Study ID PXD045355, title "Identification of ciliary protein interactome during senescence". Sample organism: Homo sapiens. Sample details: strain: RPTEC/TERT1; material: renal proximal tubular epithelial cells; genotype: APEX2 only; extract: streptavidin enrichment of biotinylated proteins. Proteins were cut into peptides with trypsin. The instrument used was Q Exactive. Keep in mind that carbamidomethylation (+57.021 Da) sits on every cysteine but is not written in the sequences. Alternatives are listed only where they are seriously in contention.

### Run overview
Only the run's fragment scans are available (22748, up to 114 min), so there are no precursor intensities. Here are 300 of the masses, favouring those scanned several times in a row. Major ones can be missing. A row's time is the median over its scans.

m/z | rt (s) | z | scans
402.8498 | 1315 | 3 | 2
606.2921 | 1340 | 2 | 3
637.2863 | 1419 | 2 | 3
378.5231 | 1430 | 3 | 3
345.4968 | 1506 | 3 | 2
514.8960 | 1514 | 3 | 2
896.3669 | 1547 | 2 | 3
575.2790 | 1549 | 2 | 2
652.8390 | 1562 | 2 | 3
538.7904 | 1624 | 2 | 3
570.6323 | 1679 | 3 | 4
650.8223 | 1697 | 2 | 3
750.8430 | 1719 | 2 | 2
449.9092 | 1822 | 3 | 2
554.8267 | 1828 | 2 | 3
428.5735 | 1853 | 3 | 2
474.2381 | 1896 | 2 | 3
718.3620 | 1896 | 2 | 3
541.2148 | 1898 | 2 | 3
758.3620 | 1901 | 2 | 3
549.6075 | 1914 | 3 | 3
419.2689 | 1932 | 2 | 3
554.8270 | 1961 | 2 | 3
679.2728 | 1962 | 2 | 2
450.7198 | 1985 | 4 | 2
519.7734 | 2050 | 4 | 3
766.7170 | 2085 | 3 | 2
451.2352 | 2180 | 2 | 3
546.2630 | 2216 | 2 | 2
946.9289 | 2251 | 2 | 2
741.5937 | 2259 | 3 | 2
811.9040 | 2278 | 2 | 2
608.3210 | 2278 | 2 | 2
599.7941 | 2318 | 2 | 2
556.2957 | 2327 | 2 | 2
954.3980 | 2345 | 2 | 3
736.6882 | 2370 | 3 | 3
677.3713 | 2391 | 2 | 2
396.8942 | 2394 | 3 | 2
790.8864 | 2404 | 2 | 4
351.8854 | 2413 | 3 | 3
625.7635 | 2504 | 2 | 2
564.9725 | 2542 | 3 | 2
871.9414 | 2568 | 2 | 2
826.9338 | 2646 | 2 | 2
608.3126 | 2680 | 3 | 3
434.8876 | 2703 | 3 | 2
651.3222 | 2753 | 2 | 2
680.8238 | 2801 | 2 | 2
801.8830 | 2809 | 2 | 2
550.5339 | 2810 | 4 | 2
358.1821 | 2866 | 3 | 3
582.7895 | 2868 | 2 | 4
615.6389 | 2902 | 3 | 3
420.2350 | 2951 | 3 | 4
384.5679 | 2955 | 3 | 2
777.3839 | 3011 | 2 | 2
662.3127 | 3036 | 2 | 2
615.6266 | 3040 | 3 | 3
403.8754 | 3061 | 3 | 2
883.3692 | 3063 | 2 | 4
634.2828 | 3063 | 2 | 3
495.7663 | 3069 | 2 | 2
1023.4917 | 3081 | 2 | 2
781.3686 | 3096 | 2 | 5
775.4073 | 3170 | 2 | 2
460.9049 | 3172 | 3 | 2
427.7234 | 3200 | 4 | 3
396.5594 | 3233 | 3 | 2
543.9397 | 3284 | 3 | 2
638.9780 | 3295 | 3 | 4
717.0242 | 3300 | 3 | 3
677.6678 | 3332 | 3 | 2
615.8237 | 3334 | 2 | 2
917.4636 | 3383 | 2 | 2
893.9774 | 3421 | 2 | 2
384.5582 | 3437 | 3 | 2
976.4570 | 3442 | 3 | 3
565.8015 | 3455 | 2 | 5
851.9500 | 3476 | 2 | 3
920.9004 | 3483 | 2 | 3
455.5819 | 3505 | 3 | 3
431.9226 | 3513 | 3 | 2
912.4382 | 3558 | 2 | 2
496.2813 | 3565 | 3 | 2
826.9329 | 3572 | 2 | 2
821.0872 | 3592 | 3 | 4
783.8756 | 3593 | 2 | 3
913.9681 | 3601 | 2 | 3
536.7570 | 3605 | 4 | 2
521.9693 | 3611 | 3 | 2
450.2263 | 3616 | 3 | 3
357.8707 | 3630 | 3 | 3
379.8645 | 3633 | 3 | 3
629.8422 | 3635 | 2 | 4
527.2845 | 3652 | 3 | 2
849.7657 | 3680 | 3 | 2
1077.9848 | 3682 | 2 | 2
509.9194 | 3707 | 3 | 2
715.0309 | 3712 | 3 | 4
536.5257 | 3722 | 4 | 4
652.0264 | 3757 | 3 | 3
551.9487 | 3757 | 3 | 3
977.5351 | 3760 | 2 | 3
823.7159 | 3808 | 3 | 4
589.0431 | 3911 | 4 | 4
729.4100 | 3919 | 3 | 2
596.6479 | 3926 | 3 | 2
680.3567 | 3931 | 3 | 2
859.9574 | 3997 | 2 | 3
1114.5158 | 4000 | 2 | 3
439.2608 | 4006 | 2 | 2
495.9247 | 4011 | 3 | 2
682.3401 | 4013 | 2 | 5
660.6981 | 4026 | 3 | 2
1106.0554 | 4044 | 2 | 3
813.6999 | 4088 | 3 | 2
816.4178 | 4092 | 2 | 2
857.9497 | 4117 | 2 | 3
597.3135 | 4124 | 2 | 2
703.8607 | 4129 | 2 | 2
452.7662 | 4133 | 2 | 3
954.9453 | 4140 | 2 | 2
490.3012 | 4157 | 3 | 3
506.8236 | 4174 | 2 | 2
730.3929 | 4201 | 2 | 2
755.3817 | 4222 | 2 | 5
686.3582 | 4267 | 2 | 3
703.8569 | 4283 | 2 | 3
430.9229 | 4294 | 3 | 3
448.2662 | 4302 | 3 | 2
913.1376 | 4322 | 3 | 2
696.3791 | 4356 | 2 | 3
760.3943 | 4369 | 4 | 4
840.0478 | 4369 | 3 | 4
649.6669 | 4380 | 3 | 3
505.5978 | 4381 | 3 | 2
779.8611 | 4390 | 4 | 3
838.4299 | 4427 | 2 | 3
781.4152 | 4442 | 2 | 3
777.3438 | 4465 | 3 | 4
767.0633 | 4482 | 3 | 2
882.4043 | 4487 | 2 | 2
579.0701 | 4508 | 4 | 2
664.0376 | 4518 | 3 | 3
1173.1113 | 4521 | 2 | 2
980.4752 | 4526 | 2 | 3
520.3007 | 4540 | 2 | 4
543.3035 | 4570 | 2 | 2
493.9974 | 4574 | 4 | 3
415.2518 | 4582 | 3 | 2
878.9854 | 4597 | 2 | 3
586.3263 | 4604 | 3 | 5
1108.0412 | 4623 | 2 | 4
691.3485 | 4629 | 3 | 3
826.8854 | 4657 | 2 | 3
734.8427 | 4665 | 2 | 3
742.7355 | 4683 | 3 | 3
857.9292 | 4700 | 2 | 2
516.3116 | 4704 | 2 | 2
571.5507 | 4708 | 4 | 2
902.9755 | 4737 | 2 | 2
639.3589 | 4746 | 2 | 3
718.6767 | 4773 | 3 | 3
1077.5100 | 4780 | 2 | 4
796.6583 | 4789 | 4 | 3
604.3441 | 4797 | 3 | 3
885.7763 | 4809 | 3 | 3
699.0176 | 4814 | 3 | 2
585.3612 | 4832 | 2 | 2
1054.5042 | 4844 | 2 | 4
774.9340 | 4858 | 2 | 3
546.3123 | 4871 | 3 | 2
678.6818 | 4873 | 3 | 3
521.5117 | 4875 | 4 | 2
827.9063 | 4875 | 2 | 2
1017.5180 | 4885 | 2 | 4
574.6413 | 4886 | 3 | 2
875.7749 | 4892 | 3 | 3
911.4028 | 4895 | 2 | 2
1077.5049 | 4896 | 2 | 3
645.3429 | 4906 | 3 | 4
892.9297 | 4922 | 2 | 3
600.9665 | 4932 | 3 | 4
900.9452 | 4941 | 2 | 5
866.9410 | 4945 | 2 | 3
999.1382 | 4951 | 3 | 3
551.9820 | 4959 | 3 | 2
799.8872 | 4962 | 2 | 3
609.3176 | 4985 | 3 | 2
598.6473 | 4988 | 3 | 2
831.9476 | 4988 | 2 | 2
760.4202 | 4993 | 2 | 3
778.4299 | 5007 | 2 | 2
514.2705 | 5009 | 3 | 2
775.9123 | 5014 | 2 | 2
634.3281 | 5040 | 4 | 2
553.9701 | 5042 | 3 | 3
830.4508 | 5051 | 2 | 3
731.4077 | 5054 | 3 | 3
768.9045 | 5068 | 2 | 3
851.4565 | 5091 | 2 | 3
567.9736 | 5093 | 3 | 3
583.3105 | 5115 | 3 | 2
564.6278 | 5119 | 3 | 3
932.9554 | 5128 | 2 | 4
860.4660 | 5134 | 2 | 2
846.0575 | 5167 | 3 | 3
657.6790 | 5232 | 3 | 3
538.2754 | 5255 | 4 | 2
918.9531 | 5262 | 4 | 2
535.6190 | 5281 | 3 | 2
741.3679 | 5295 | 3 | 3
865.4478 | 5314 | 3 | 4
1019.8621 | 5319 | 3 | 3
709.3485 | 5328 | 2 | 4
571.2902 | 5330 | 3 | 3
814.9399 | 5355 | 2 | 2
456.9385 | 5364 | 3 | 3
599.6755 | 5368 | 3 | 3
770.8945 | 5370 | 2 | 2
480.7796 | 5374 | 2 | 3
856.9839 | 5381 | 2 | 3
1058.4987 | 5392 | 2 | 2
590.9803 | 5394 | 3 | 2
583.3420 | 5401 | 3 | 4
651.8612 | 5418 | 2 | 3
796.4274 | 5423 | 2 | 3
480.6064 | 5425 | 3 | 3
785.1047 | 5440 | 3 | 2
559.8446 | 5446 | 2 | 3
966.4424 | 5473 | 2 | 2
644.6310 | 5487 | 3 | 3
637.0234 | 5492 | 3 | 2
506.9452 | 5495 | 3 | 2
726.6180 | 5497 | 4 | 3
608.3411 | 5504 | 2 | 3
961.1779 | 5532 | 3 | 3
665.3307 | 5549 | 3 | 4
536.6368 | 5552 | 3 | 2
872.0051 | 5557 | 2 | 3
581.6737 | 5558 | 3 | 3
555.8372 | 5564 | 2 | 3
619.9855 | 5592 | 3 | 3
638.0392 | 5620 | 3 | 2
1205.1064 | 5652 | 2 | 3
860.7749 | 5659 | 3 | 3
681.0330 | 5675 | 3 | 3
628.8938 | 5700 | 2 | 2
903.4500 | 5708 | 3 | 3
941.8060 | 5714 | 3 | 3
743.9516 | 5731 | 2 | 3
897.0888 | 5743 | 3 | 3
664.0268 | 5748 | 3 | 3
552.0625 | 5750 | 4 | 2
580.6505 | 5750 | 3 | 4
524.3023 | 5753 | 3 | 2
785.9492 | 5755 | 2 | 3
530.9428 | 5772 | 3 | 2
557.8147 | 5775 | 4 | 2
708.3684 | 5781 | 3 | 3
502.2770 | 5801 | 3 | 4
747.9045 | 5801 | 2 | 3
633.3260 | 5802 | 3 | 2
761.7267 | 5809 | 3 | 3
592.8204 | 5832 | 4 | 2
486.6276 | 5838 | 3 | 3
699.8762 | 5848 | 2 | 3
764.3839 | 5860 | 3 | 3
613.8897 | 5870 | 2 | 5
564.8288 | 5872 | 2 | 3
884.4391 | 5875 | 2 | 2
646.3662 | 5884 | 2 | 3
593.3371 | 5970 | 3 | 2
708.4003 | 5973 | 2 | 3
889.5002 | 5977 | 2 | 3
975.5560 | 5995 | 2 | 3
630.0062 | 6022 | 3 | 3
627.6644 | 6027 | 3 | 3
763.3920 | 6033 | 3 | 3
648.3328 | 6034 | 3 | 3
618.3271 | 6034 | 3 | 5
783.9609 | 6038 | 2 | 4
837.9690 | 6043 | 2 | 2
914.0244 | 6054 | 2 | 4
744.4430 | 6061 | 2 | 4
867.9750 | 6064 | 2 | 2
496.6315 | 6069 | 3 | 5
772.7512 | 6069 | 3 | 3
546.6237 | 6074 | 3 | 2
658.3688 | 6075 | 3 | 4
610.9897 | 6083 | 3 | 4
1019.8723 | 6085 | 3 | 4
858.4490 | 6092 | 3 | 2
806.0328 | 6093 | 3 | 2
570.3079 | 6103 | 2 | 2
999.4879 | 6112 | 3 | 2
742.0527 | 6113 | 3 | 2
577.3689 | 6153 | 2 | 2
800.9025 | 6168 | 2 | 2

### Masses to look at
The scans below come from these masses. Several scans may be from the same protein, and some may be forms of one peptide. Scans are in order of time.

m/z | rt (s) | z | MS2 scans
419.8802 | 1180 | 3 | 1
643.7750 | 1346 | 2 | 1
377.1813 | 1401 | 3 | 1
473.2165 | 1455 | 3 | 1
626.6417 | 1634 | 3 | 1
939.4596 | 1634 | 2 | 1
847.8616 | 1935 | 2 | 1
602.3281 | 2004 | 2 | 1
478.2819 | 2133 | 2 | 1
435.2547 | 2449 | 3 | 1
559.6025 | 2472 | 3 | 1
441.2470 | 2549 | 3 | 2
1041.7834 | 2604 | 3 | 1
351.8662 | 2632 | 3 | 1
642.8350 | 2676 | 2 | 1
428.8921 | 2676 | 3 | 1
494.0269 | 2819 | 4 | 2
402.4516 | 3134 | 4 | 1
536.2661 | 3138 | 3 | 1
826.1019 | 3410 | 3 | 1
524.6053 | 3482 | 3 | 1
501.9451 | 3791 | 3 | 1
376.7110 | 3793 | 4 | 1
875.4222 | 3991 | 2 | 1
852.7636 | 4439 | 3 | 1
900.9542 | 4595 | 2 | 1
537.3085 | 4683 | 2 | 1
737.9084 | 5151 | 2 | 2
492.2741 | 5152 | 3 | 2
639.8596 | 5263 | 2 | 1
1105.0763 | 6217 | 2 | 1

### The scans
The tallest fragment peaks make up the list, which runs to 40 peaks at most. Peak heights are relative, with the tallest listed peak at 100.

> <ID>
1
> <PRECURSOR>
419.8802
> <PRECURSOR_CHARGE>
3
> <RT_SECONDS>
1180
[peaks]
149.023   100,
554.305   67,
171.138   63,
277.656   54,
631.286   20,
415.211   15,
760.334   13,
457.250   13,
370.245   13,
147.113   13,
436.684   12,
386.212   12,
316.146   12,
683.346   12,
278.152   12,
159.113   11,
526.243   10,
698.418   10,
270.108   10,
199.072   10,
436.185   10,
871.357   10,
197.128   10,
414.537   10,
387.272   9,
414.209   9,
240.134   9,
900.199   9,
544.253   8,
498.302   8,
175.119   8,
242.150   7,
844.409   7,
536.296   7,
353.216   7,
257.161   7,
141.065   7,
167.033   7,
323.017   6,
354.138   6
Suggested sequence: KQIQESEHMK
Confidence in the match: 0.99
Peak identities: y1 at 147.113; b2-17 at 240.134; b2 at 257.161; y2 at 278.152; y5^2 at 316.146; b3-17 at 353.216; SEH internal at 354.138; b3 at 370.245; precursor-17^3 at 414.209; y3 at 415.211; y7-17^2 at 436.185; b4 at 498.302; y4-18 at 526.243; y4 at 544.253; y5 at 631.286; y6 at 760.334; y7-17 at 871.357

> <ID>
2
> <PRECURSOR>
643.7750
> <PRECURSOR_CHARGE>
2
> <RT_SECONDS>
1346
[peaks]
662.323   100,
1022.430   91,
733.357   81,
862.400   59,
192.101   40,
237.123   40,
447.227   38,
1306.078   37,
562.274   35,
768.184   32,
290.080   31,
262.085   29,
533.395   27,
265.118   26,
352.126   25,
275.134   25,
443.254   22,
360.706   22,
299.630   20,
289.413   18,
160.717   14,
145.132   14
Suggested sequence: YTCEATNGSGAR
Confidence in the match: 0.90
Peak identities: a2 at 237.123; TC internal at 262.085; b2 at 265.118; CE internal at 290.080; y5 at 447.227; y7 at 662.323; y8 at 733.357; y9 at 862.400; y10 at 1022.430

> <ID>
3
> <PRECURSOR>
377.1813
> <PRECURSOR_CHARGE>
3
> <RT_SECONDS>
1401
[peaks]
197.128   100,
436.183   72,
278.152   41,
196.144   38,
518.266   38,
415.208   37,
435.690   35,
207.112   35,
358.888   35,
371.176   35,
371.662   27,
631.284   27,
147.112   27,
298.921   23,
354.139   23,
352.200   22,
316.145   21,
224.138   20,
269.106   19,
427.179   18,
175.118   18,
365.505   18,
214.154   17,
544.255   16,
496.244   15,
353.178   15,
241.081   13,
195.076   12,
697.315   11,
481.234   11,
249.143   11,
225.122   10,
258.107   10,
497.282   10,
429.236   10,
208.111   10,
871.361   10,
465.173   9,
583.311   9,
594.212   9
Compared with scan 1, this peptide measures about 128.10 Da lighter. Recurring here: scan 1's y1, y2, y3, y4, y5 and y5^2.
Suggested sequence: QIQESEHMK
Confidence in the match: 0.99
Peak identities: y1 at 147.112; y3^2 at 208.111; a2 at 214.154; b2-18 at 224.138; b2-17 at 225.122; QE internal at 258.107; HM internal at 269.106; y2 at 278.152; y5^2 at 316.145; b3-18 at 352.200; b3-17 at 353.178; SEH internal at 354.139; precursor-18^3 at 371.176; y6-18^2 at 371.662; y3 at 415.208; y7-18^2 at 435.690; y7-17^2 at 436.183; b4-18 at 481.234; y4 at 544.255; y5 at 631.284; b6-18 at 697.315; y7-17 at 871.361

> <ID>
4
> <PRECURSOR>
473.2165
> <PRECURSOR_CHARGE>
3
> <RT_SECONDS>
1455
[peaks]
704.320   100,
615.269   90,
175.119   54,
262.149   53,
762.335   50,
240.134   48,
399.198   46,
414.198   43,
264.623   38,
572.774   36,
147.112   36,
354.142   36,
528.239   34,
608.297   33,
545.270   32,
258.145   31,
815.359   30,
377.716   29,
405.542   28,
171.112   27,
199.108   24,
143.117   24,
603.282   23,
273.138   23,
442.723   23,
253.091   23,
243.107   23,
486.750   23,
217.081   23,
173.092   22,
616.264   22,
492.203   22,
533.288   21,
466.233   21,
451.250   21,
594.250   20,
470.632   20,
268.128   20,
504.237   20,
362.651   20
Suggested sequence: PTSQNQFSEHDK
Confidence in the match: 0.90
Peak identities: y1 at 147.112; a2 at 171.112; b2 at 199.108; a3 at 258.145; y4^2 at 264.623; b3-18 at 268.128; SEH internal at 354.142; y3 at 399.198; b4 at 414.198; b5 at 528.239; y5 at 615.269; y6 at 762.335

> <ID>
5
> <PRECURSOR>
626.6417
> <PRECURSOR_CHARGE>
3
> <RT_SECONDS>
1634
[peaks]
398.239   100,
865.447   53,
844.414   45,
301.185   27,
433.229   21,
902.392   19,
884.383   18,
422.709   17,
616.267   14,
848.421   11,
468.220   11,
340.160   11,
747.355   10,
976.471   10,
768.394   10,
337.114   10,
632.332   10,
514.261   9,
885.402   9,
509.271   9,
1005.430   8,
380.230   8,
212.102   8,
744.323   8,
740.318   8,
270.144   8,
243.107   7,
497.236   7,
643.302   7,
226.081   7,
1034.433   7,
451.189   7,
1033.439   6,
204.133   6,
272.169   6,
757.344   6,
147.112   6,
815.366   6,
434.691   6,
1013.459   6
Suggested sequence: LGTNQENQQPNQQPPGK
Confidence in the match: 0.99
Peak identities: y1 at 147.112; y2 at 204.133; PN internal at 212.102; NQ internal at 243.107; y3 at 301.185; QPN internal at 340.160; y4-18 at 380.230; y4 at 398.239; y8^2 at 433.229; NQQP internal at 468.220; b5-17 at 497.236; y5-17 at 509.271; b5 at 514.261; b6 at 643.302; b7-17 at 740.318; b7 at 757.344; y7 at 768.394; y8-17 at 848.421; y8 at 865.447; b8 at 885.402; y9-17 at 976.471; b9 at 1013.459
Probably mixed in: ERNTDQASMPDNTAAQK [z=3] - b5 at 616.267; y6 at 632.332; b6 at 744.323; y7 at 747.355; b7 at 815.366; y8 at 844.414; b8 at 902.392; b9 at 1033.439

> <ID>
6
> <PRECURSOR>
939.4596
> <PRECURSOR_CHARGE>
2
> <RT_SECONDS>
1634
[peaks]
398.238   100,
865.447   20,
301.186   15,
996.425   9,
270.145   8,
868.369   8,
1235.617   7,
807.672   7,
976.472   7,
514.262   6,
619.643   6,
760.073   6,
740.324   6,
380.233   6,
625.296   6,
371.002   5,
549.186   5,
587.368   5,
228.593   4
Same neutral mass as scan 5, at another charge and at about the same time. Shared peaks include that scan's b5, y3, y4 and y8.
Suggested sequence: LGTNQENQQPNQQPPGK
Confidence in the match: 0.90
Peak identities: y3 at 301.186; y4 at 398.238; b5 at 514.262; b6-18 at 625.296; b7-17 at 740.324; y8 at 865.447; b8-17 at 868.369; y9-17 at 976.472; b9-17 at 996.425; y11 at 1235.617

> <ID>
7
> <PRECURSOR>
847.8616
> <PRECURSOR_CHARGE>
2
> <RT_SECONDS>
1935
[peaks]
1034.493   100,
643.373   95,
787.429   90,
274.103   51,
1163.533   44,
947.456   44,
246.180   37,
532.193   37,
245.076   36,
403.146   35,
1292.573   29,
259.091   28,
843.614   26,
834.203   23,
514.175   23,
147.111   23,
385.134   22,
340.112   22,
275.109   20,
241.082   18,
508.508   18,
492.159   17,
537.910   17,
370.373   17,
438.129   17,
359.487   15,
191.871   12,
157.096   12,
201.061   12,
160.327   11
Suggested sequence: TGDEEESCGSPNSVVK
Confidence in the match: 0.99
Peak identities: y1 at 147.111; EE-18 internal at 241.082; DE internal at 245.076; y2 at 246.180; EE internal at 259.091; b3 at 274.103; b4-18 at 385.134; b4 at 403.146; b5-18 at 514.175; b5 at 532.193; y6 at 643.373; y8 at 787.429; y9 at 947.456; y10 at 1034.493; y11 at 1163.533; y12 at 1292.573

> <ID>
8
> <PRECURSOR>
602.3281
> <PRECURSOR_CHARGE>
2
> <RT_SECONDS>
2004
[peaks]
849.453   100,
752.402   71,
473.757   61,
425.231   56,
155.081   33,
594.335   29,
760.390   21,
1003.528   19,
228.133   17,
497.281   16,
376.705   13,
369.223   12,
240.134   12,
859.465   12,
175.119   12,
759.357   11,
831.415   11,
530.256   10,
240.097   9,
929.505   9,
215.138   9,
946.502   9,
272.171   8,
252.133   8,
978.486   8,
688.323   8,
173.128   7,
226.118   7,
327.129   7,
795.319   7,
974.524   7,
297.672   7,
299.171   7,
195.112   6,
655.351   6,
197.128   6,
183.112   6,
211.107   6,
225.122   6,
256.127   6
Suggested sequence: VTGPPPGTPQPR
Confidence in the match: 0.90
Peak identities: GP internal at 155.081; a2 at 173.128; y1 at 175.119; b2-18 at 183.112; PP internal at 195.112; PQ internal at 226.118; b3-18 at 240.134; GPP internal at 252.133; TGP internal at 256.127; y2 at 272.171; y7^2 at 376.705; y8^2 at 425.231; y9^2 at 473.757; y4 at 497.281; y6 at 655.351; y7 at 752.402; y8 at 849.453; y9 at 946.502; y10 at 1003.528

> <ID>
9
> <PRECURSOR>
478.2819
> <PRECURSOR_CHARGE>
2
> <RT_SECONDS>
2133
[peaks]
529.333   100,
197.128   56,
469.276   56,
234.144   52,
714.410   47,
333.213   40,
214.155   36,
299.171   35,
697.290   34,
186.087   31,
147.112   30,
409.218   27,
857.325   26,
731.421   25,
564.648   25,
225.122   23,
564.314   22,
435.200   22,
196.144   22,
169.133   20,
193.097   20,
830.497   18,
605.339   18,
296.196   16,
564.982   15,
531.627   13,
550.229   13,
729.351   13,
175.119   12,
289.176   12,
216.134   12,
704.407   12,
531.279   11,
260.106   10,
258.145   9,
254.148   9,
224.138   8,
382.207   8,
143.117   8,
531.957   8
Suggested sequence: QLGQPVVSK
Confidence in the match: 0.99
Peak identities: y1 at 147.112; PV-28 internal at 169.133; GQ internal at 186.087; PV internal at 197.128; a2 at 214.155; y2-18 at 216.134; b2-18 at 224.138; b2-17 at 225.122; y2 at 234.144; PVV internal at 296.196; b3 at 299.171; y3 at 333.213; GQPV internal at 382.207; b4-18 at 409.218; precursor-18^2 at 469.276; y5 at 529.333; b6-18 at 605.339; b7-18 at 704.407; y7 at 714.410

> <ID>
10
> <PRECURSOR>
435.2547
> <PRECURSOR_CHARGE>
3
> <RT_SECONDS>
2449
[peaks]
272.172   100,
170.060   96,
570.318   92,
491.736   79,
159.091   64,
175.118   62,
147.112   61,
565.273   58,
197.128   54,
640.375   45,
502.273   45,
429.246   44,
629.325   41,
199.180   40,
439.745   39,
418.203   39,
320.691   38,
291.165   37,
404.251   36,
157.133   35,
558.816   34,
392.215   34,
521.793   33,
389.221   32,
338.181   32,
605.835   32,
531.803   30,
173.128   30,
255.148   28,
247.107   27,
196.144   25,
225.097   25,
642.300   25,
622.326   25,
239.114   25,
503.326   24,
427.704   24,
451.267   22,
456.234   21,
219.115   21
Suggested sequence: QLAITHHVLSGK
Confidence in the match: 0.99
Peak identities: y1 at 147.112; y3 at 291.165; y6^2 at 320.691; y7^2 at 389.221; b7-18^2 at 392.215; y4 at 404.251; precursor-18^3 at 429.246; y8^2 at 439.745; y10^2 at 531.803; b11-18^2 at 570.318; y6 at 640.375

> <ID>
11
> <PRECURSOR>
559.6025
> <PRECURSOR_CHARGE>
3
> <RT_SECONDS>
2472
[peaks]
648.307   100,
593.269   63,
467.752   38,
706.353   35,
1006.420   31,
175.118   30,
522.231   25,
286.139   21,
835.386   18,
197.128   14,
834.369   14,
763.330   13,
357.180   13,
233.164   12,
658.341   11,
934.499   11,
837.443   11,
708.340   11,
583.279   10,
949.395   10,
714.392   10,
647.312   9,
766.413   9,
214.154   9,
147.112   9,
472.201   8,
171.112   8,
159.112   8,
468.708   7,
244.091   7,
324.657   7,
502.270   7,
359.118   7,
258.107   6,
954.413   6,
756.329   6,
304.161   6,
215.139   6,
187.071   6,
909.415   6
Suggested sequence: QIKDDNQEIASMER
Confidence in the match: 0.90
Peak identities: y1 at 175.118; a2 at 214.154; y2 at 304.161; y4 at 522.231; y5 at 593.269; y6 at 706.353; b8-17 at 954.413

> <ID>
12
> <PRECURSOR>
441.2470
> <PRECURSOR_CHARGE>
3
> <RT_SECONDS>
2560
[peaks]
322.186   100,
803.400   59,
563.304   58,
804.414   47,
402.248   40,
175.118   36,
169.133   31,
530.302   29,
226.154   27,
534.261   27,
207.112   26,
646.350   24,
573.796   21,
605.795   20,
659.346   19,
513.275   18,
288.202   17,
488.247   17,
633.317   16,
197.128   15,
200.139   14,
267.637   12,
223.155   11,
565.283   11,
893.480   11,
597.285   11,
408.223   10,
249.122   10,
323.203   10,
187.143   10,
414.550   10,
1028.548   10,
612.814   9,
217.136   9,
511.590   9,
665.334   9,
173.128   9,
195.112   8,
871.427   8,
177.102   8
Suggested sequence: VPPPKPATPDFR
Confidence in the match: 0.99
Peak identities: a2 at 169.133; y1 at 175.118; PP internal at 195.112; b2 at 197.128; PK internal at 226.154; y4^2 at 267.637; y2 at 322.186; y11^3 at 408.223; y4 at 534.261; y10^2 at 563.304; y7 at 803.400; y9 at 1028.548
Probably mixed in: IKFEM[Oxidation]EQNLR [z=3] - y2 at 288.202; y3 at 402.248; y4 at 530.302; y5 at 659.346; b5 at 665.334

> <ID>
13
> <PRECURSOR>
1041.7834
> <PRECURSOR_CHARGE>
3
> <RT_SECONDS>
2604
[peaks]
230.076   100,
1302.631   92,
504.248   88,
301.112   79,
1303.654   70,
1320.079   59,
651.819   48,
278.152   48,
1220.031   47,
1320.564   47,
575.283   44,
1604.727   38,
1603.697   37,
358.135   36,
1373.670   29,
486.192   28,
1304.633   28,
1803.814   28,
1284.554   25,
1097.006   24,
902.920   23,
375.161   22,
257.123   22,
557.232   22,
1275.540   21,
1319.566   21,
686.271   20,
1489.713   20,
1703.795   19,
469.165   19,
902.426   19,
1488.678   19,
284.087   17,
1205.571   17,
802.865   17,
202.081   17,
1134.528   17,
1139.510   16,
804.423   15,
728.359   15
Suggested sequence: NDAGQAECSCQVTVDDAPASENTKAPEMK
Confidence in the match: 0.99
Peak identities: a2 at 202.081; b2 at 230.076; AGQ internal at 257.123; y2 at 278.152; b3-17 at 284.087; b3 at 301.112; b4 at 358.135; b5-17 at 469.165; b5 at 486.192; y4 at 504.248; b6 at 557.232; y5 at 575.283; y12^2 at 651.819; b7 at 686.271; y7 at 804.423; y17^2 at 902.426; y17^2 iso1 at 902.920; y10 at 1134.528; y21^2 at 1139.510; y11 at 1205.571; y23-17^2 at 1275.540; y12 at 1302.631; y24^2 at 1319.566; y13 at 1373.670; y14 at 1488.678; y15 at 1603.697; y17 at 1803.814

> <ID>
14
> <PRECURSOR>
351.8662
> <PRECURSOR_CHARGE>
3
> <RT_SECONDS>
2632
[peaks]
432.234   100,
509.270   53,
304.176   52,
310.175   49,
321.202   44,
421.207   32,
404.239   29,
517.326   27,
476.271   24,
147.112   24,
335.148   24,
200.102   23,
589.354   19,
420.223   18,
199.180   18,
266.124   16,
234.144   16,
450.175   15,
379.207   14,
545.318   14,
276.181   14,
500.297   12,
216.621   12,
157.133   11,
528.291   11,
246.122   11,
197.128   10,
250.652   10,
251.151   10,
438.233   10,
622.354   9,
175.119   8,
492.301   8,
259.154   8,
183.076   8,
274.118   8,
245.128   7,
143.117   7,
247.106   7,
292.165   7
Suggested sequence: RFQIAQYK
Confidence in the match: 0.99
Peak identities: y1 at 147.112; AQ internal at 200.102; b3^2 at 216.621; a2 at 276.181; y2-18 at 292.165; b2 at 304.176; y2 at 310.175; a3 at 404.239; y3-18 at 420.223; y3-17 at 421.207; b3 at 432.234; y3 at 438.233; y4 at 509.270; a4 at 517.326; b4-17 at 528.291; b4 at 545.318; y5 at 622.354

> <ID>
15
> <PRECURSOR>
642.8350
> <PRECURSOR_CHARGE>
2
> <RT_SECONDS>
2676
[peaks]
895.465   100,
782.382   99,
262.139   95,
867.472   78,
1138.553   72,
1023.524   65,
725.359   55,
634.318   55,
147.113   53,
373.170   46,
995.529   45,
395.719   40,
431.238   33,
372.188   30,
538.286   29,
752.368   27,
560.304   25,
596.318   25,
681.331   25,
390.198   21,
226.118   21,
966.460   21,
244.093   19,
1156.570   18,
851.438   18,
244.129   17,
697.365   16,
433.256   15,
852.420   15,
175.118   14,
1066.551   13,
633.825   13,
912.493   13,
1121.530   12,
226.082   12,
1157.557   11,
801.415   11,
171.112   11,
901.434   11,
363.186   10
Suggested sequence: RLYYEGLQDK
Confidence in the match: 0.99
Peak identities: y1 at 147.113; GL internal at 171.112; QD internal at 244.093; y2-18 at 244.129; y2 at 262.139; b5^2 at 363.186; y3-18 at 372.188; y3-17 at 373.170; y3 at 390.198; b3 at 433.256; y5 at 560.304; b4 at 596.318; precursor-18^2 at 633.825; precursor-17^2 at 634.318; a5 at 697.365; b5 at 725.359; b6 at 782.382; a7 at 867.472; b7 at 895.465; a8 at 995.529; b8 at 1023.524; b9-17 at 1121.530; b9 at 1138.553

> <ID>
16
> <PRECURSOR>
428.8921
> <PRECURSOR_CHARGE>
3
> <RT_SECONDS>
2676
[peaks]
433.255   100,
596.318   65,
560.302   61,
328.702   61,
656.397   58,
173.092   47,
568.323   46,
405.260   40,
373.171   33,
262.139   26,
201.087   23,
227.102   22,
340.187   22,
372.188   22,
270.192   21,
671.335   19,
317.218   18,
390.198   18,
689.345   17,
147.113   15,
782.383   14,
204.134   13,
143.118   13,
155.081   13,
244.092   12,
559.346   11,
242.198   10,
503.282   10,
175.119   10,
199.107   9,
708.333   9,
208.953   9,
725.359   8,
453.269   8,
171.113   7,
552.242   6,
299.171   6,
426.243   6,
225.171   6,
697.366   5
The same neutral mass as scan 15, in a different charge state and at about the same time. Shared peaks include scan 15's b3, b4, b5, b6, y1, y2, y3 and y5.
Suggested sequence: RLYYEGLQDK
Confidence in the match: 0.99
Peak identities: GL-28 internal at 143.118; y1 at 147.113; GL internal at 171.113; a2 at 242.198; QD internal at 244.092; y2 at 262.139; b2 at 270.192; GLQ internal at 299.171; y3-18 at 372.188; y3-17 at 373.171; y3 at 390.198; a3 at 405.260; b3 at 433.255; y4 at 503.282; y5 at 560.302; a4 at 568.323; b4 at 596.318; y6-18 at 671.335; y6 at 689.345; a5 at 697.366; b5-17 at 708.333; b5 at 725.359; b6 at 782.383

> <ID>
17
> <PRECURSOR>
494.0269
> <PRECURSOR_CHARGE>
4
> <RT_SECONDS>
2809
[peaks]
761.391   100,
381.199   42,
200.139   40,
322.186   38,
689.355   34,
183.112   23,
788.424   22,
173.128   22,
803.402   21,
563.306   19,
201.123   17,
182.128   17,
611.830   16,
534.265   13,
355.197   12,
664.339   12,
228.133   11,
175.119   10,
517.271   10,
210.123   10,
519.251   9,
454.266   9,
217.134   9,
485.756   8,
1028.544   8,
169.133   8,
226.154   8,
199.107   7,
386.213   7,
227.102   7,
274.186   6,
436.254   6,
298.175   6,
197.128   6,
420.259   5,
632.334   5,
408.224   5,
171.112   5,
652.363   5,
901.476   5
Compared with scan 12, this peptide measures about 651.36 Da heavier. Recurring here: that scan's y1, y2, y4, y7, y9, y10^2 and y11^3.
Suggested sequence: TPVPEKVPPPKPATPDFR
Confidence in the match: 0.99
Peak identities: a2 at 171.112; y1 at 175.119; b2 at 199.107; b3 at 298.175; y2 at 322.186; PEK internal at 355.197; y11^3 at 408.224; PPPK internal at 420.259; VPEK internal at 454.266; y4 at 534.265; y10^2 at 563.306; y11^2 at 611.830; b6 at 652.363; y7 at 803.402; y9 at 1028.544

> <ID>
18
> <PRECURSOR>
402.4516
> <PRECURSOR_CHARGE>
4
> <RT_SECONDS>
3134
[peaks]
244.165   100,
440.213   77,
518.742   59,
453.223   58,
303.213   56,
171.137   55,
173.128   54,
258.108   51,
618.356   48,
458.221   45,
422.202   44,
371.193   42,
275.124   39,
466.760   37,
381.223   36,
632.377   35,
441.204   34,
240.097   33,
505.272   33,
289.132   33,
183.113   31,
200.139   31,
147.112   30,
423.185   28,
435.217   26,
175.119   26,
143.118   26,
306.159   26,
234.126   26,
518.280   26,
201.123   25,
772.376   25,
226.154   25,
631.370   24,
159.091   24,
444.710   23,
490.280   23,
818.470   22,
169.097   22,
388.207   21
Suggested sequence: QEISIMNCLHHPK
Confidence in the match: 0.99
Peak identities: y1 at 147.112; IS-28 internal at 173.128; IS-18 internal at 183.113; IS internal at 201.123; y2-18 at 226.154; b2-18 at 240.097; y2 at 244.165; b2 at 258.108; HH internal at 275.124; b3 at 371.193; y3 at 381.223; LHH internal at 388.207; b4-18 at 440.213; y7-17^2 at 444.710; y7^2 at 453.223; b4 at 458.221; y4 at 518.280; y8^2 at 518.742; y5 at 631.370

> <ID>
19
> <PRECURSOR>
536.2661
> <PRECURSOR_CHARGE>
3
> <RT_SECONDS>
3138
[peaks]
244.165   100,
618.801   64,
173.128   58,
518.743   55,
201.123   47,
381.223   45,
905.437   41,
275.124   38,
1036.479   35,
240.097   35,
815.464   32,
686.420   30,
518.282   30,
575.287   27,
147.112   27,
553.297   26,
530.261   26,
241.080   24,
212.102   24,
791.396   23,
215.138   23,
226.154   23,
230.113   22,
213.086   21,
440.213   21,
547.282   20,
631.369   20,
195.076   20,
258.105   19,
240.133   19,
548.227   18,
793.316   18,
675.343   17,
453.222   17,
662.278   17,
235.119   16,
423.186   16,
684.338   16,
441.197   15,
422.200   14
Same neutral mass as scan 18, at another charge and at about the same time. The peaks in common include scan 18's b2, y1, y2, y3, y4, y5, y7^2 and y8^2.
Suggested sequence: QEISIMNCLHHPK
Confidence in the match: 0.99
Peak identities: y1 at 147.112; IS-28 internal at 173.128; IS internal at 201.123; y2-18 at 226.154; a2 at 230.113; HP internal at 235.119; b2-18 at 240.097; b2-17 at 241.080; y2 at 244.165; b2 at 258.105; HH internal at 275.124; y3 at 381.223; b4-18 at 440.213; b4-17 at 441.197; y7^2 at 453.222; y4 at 518.282; y8^2 at 518.743; precursor-18^3 at 530.261; b5-18 at 553.297; y9^2 at 575.287; y10^2 at 618.801; y5 at 631.369; y11^2 at 675.343; b6-18 at 684.338; y6 at 791.396; y7 at 905.437; y8 at 1036.479

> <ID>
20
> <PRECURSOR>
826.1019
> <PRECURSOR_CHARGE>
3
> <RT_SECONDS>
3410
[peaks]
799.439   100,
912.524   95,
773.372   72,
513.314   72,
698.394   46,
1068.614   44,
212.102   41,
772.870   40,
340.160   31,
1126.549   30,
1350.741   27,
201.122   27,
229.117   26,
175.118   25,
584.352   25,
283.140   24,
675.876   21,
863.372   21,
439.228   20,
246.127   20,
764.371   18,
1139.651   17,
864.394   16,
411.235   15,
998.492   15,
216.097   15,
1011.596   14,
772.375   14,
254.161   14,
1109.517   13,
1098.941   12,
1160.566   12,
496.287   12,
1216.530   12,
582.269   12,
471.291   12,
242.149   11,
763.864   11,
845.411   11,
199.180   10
Suggested sequence: EVLSQGQQQGAPNAGVITNAPLQR
Confidence in the match: 0.99
Peak identities: y1 at 175.118; a2 at 201.122; PN internal at 212.102; SQ internal at 216.097; b2 at 229.117; LQ internal at 242.149; APN internal at 283.140; GAPN internal at 340.160; PNAGV internal at 439.228; y4-17 at 496.287; y4 at 513.314; y5 at 584.352; y13^2 at 675.876; y6 at 698.394; y7 at 799.439; y8 at 912.524; b9 at 998.492; y9 at 1011.596; y10 at 1068.614; b11-17 at 1109.517; b11 at 1126.549; y11 at 1139.651; y13 at 1350.741

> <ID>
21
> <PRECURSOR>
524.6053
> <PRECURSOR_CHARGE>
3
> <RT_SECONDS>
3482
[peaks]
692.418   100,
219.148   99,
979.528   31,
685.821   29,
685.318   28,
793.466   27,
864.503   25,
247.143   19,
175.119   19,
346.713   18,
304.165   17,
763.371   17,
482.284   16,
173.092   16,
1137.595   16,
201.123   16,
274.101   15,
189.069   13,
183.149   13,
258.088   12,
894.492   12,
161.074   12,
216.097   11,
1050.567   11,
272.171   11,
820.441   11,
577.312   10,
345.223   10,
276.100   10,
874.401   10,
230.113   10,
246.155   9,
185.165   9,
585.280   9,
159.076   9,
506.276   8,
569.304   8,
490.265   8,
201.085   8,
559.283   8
Suggested sequence: FVGMSADATPLHVAR
Confidence in the match: 0.99
Peak identities: SA internal at 159.076; GM-28 internal at 161.074; AT internal at 173.092; y1 at 175.119; GM internal at 189.069; a2 at 219.148; y2 at 246.155; b2 at 247.143; GMS-18 internal at 258.088; SAD internal at 274.101; GMS internal at 276.100; b3 at 304.165; y3 at 345.223; y6^2 at 346.713; y4 at 482.284; y9^2 at 490.265; y11^2 at 569.304; y6 at 692.418; y7 at 793.466; y8 at 864.503; y9 at 979.528; y10 at 1050.567; y11 at 1137.595

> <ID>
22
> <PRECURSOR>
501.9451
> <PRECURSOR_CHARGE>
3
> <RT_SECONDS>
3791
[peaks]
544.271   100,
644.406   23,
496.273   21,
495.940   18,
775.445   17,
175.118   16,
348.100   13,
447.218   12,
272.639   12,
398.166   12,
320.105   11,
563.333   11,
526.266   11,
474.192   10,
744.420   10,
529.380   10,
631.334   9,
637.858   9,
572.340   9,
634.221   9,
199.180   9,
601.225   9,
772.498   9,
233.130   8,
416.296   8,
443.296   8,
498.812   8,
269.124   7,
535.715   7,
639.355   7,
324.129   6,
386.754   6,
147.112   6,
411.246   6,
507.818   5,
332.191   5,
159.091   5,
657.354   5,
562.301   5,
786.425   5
Suggested sequence: QTMEELKDLLKR
Confidence in the match: 0.99
Peak identities: y1 at 175.118; y6^2 at 386.754; y3 at 416.296; y7^2 at 443.296; precursor-18^3 at 495.940; precursor-18^3 iso1 at 496.273; y8-18^2 at 498.812; y8^2 at 507.818; y4 at 529.380; y9-18^2 at 563.333; y9^2 at 572.340; b5-18 at 601.225; y10^2 at 637.858; y5 at 644.406; y6 at 772.498

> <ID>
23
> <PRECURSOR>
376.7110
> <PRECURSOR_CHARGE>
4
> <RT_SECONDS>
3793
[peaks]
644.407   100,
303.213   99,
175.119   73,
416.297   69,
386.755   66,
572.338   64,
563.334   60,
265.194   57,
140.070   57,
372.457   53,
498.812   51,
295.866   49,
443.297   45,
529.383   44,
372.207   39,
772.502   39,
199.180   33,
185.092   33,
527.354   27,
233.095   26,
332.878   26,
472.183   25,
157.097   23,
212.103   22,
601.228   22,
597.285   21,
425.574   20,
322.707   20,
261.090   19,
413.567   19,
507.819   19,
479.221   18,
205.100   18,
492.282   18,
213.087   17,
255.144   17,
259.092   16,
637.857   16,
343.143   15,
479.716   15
The same neutral mass as scan 22, in a different charge state and at about the same time. Shared peaks include scan 22's y4, y5, y6, y6^2, y7^2, y8^2, y9^2 and y10^2.
Suggested sequence: QTMEELKDLLKR
Confidence in the match: 0.99
Peak identities: y1 at 175.119; TM-28 internal at 205.100; b2-18 at 212.103; b2-17 at 213.087; TM internal at 233.095; EE internal at 259.092; ME internal at 261.090; y4^2 at 265.194; y7^3 at 295.866; y2 at 303.213; y5^2 at 322.707; b3-18 at 343.143; precursor-18^4 at 372.207; precursor-18^4 iso1 at 372.457; y6^2 at 386.755; y3 at 416.297; y10^3 at 425.574; y7^2 at 443.297; b4-18 at 472.183; b8-18^2 at 479.221; b8-17^2 at 479.716; y8-18^2 at 498.812; y8^2 at 507.819; y4 at 529.383; y9-18^2 at 563.334; y9^2 at 572.338; b5-18 at 601.228; y10^2 at 637.857; y5 at 644.407; y6 at 772.502

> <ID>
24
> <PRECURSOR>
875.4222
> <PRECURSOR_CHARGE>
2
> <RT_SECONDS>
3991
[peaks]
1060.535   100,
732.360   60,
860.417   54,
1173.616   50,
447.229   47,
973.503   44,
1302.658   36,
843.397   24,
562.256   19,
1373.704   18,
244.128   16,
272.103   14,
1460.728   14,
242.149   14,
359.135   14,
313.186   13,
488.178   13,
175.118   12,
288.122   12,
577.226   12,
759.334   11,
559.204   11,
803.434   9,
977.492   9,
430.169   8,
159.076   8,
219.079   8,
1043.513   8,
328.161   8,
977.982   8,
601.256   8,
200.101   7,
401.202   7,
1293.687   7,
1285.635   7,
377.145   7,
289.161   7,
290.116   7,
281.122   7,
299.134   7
Suggested sequence: ASMSAELSIQGLDSANR
Confidence in the match: 0.99
Peak identities: b2 at 159.076; y1 at 175.118; SM internal at 219.079; IQ internal at 242.149; b3-18 at 272.103; y2 at 289.161; b3 at 290.116; b4-18 at 359.135; b4 at 377.145; SAEL internal at 401.202; b5-18 at 430.169; y4 at 447.229; y5 at 562.256; b6 at 577.226; y7 at 732.360; b8-18 at 759.334; y8-17 at 843.397; y8 at 860.417; y9 at 973.503; y10-17 at 1043.513; y10 at 1060.535; y11 at 1173.616; y12-17 at 1285.635; y12 at 1302.658; y13 at 1373.704; y14 at 1460.728

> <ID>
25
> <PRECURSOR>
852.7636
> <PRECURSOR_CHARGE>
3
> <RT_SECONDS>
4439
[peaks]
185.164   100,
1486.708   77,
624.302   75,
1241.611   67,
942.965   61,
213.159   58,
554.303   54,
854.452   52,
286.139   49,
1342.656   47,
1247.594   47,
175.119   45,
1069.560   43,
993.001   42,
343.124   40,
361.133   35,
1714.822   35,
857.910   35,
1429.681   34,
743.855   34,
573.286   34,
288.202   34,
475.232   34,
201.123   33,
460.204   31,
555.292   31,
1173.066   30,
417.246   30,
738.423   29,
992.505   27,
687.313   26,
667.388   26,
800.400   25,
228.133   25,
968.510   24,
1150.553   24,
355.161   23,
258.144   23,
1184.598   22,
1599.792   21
Suggested sequence: VLSDSAVGIDLGSTGDTTEALHELR
Confidence in the match: 0.99
Peak identities: y1 at 175.119; a2 at 185.164; LS internal at 201.123; b2 at 213.159; AVG internal at 228.133; SAV internal at 258.144; GID internal at 286.139; y2 at 288.202; SDSA internal at 361.133; y3 at 417.246; y4 at 554.303; b6 at 573.286; y5 at 667.388; y6 at 738.423; y14^2 at 743.855; y15^2 at 800.400; y16^2 at 857.910; y18^2 at 942.965; y8 at 968.510; y19^2 at 992.505; y19^2 iso1 at 993.001; y9 at 1069.560; y10 at 1184.598; y11 at 1241.611; y12 at 1342.656; y13 at 1429.681; y14 at 1486.708; y15 at 1599.792; y16 at 1714.822

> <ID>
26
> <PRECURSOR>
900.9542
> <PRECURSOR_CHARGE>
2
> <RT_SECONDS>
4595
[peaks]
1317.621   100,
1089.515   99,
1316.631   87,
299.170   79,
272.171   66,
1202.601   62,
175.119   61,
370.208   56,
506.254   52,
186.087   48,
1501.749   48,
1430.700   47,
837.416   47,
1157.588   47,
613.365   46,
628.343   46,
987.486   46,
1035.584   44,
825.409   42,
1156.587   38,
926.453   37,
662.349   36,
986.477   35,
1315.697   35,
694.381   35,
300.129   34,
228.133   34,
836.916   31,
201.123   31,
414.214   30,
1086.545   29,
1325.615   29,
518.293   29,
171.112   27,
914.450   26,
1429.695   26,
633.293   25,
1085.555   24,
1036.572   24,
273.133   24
Suggested sequence: GQNWLIYTYGVTNSGK
Confidence in the match: 0.90
Peak identities: b2 at 186.087; b3 at 300.129; NWL internal at 414.214; y5 at 506.254; y7 at 662.349; y8 at 825.409; y9 at 926.453; y10 at 1089.515; y11 at 1202.601; y12 at 1315.697; y13 at 1501.749

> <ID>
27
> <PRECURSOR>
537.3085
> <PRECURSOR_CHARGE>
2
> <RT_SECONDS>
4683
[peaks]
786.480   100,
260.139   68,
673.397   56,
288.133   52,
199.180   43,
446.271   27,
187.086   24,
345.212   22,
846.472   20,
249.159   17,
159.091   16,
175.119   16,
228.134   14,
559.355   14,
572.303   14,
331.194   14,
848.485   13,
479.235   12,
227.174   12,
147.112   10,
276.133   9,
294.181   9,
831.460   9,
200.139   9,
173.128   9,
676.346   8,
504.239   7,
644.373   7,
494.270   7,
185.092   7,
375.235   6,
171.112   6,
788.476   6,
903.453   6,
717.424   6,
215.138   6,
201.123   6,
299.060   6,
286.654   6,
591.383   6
Suggested sequence: TWLNIALSR
Confidence in the match: 0.99
Peak identities: imm W at 159.091; LS-28 internal at 173.128; y1 at 175.119; LN-28 internal at 200.139; LS internal at 201.123; LN internal at 228.134; a2 at 260.139; b2 at 288.133; y3 at 375.235; y4 at 446.271; y5 at 559.355; y6 at 673.397; y7 at 786.480

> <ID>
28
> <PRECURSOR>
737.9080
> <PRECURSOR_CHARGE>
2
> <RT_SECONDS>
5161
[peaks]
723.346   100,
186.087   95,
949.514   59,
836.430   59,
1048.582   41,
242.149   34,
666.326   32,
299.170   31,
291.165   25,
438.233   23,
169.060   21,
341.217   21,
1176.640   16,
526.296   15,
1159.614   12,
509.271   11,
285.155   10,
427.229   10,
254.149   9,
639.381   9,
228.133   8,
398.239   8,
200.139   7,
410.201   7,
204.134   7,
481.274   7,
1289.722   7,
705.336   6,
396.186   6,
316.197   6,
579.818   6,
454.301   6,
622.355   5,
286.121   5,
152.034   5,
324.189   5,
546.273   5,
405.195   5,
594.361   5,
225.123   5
Suggested sequence: GQIQVILGPMFSGK
Confidence in the match: 0.99
Peak identities: b2-17 at 169.060; b2 at 186.087; QV-28 internal at 200.139; y2 at 204.134; QV internal at 228.133; QI internal at 242.149; GPM internal at 286.121; y3 at 291.165; b3 at 299.170; IQV internal at 341.217; b4-17 at 410.201; b4 at 427.229; y4 at 438.233; IQVI internal at 454.301; b5-17 at 509.271; b5 at 526.296; y11-18^2 at 579.818; b6-17 at 622.355; b6 at 639.381; y6 at 666.326; y7-18 at 705.336; y7 at 723.346; y8 at 836.430; y9 at 949.514; y10 at 1048.582; y11-17 at 1159.614; y11 at 1176.640; y12 at 1289.722

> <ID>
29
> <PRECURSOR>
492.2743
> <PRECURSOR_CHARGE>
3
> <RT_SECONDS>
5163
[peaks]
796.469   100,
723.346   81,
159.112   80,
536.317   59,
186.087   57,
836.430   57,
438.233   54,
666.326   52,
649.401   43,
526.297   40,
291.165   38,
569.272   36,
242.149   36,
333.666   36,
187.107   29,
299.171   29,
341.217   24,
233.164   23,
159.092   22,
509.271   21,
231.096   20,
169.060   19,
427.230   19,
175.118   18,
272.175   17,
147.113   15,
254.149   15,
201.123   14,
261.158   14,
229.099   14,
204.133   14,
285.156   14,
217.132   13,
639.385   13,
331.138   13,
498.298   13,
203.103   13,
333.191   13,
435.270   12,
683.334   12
The same neutral mass as scan 28, at another charge and at about the same time. Shared peaks include scan 28's b5, b6, y2, y3, y4, y6, y7 and y8.
Suggested sequence: GQIQVILGPMFSGK
Confidence in the match: 0.99
Peak identities: y1 at 147.113; b2-17 at 169.060; b2 at 186.087; y2-17 at 187.107; y2 at 204.133; PM internal at 229.099; QI internal at 242.149; y3 at 291.165; b3 at 299.171; y6^2 at 333.666; IQV internal at 341.217; b4 at 427.230; y4 at 438.233; a5 at 498.298; b5-17 at 509.271; b5 at 526.297; y5 at 569.272; b6 at 639.385; y6 at 666.326; y7 at 723.346; y8 at 836.430
Probably mixed in: SVFLTFLR [z=2] - y1 at 175.118; y3 at 435.270; y4 at 536.317; y5 at 649.401; y6 at 796.469

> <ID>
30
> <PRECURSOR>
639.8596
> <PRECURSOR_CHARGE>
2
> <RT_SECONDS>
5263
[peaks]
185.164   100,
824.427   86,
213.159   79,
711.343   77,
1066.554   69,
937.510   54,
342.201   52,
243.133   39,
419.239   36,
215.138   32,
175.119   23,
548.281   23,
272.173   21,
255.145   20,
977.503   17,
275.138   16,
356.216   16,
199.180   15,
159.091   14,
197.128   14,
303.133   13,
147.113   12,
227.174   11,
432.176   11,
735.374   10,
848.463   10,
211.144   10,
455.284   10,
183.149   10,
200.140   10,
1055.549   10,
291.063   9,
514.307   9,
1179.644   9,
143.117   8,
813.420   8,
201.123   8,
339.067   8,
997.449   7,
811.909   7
Suggested sequence: VLEILYEFPR
Confidence in the match: 0.99
Peak identities: y1 at 175.119; a2 at 185.164; IL-28 internal at 199.180; b2 at 213.159; LE-28 internal at 215.138; IL internal at 227.174; LE internal at 243.133; y2-17 at 255.145; y2 at 272.173; b3 at 342.201; LEI internal at 356.216; y3 at 419.239; b4 at 455.284; y4 at 548.281; y5 at 711.343; y6 at 824.427; y7 at 937.510; y8 at 1066.554; y9 at 1179.644

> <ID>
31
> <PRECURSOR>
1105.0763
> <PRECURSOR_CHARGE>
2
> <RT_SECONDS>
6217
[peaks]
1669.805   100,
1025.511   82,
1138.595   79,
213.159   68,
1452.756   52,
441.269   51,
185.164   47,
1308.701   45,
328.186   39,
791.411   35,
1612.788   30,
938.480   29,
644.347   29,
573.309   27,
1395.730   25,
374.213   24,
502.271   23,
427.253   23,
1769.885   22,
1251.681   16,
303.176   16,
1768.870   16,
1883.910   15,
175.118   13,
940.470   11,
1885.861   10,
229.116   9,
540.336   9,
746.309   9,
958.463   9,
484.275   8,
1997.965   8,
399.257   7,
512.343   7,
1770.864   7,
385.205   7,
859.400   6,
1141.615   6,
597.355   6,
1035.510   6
Suggested sequence: IVLDVGCGSGILSFFAAQAGAR
Confidence in the match: 0.99
Peak identities: y1 at 175.118; a2 at 185.164; b2 at 213.159; LD internal at 229.116; y3 at 303.176; VLD internal at 328.186; y4 at 374.213; LDVG internal at 385.205; VLDV internal at 427.253; b4 at 441.269; y5 at 502.271; a5 at 512.343; b5 at 540.336; y6 at 573.309; b6 at 597.355; y7 at 644.347; y8 at 791.411; y9 at 938.480; b10 at 958.463; y10 at 1025.511; y11 at 1138.595; y12 at 1251.681; y13 at 1308.701; y14 at 1395.730; y15 at 1452.756; y16 at 1612.788; y17 at 1669.805; y18 at 1768.870; y18 iso1 at 1769.885; y19 at 1883.910

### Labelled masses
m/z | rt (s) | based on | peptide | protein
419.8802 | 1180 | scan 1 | KQIQESEHMK | MYLK
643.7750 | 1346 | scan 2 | YTCEATNGSGAR | MYLK
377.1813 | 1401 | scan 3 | QIQESEHMK | MYLK
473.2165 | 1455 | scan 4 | PTSQNQFSEHDK | -
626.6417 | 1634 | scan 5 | LGTNQENQQPNQQPPGK | KIF20A
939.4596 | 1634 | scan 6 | LGTNQENQQPNQQPPGK | KIF20A
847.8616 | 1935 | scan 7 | TGDEEESCGSPNSVVK | R3HCC1L
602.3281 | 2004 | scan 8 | VTGPPPGTPQPR | -
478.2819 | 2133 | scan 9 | QLGQPVVSK | MYLK
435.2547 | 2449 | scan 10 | QLAITHHVLSGK | C11orf68
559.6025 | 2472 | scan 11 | QIKDDNQEIASMER | IFT74
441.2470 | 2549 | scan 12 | VPPPKPATPDFR | MYLK
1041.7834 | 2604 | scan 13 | NDAGQAECSCQVTVDDAPASENTKAPEMK | MYLK
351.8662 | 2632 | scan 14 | RFQIAQYK | TK1
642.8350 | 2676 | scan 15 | RLYYEGLQDK | HGS
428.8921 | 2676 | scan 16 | RLYYEGLQDK | HGS
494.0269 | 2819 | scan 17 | TPVPEKVPPPKPATPDFR | MYLK
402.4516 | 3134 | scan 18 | QEISIMNCLHHPK | MYLK
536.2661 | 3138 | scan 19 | QEISIMNCLHHPK | MYLK
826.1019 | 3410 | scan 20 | EVLSQGQQQGAPNAGVITNAPLQR | R3HCC1L
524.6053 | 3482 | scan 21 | FVGMSADATPLHVAR | R3HCC1L
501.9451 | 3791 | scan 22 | QTMEELKDLLKR | HGS
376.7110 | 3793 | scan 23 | QTMEELKDLLKR | HGS
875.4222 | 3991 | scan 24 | ASMSAELSIQGLDSANR | MYLK
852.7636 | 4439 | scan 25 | VLSDSAVGIDLGSTGDTTEALHELR | R3HCC1L
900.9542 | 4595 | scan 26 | GQNWLIYTYGVTNSGK | KIF20A
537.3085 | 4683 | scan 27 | TWLNIALSR | TONSL
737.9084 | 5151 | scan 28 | GQIQVILGPMFSGK | TK1
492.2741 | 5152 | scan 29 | GQIQVILGPMFSGK | TK1
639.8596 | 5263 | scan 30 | VLEILYEFPR | R3HCC1L
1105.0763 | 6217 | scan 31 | IVLDVGCGSGILSFFAAQAGAR | CARM1

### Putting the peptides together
- Scans 1, 2, 3, 9, 12, 13, 17, 18, 19 and 24: 9 peptides of Myosin light chain kinase, smooth muscle (MYLK, Q15746). These scans cover residues 104-115, 130-138, 242-258, 965-982, 1174-1202, 1276-1285 and 1508-1520 of its 1914 residues.
- Scans 5, 6 and 26: 2 peptides of Kinesin-like protein KIF20A (KIF20A, O95235). These scans cover residues 151-166 and 830-846 of its 890 residues.
- Scans 7, 20, 21, 25 and 30: 5 peptides of Coiled-coil domain-containing protein R3HCC1L (R3HCC1L, Q7Z5L2). These scans cover residues 33-48, 115-138, 213-222, 415-429 and 499-523 of its 792 residues.
- Scans 14, 28 and 29: 2 peptides of Thymidine kinase, cytosolic (TK1, P04183). These scans cover residues 19-32 and 42-49 of its 234 residues.
- Scans 15, 16, 22 and 23: 2 peptides of Hepatocyte growth factor-regulated tyrosine kinase substrate (HGS, O14964). These scans cover residues 87-98 and 464-473 of its 777 residues.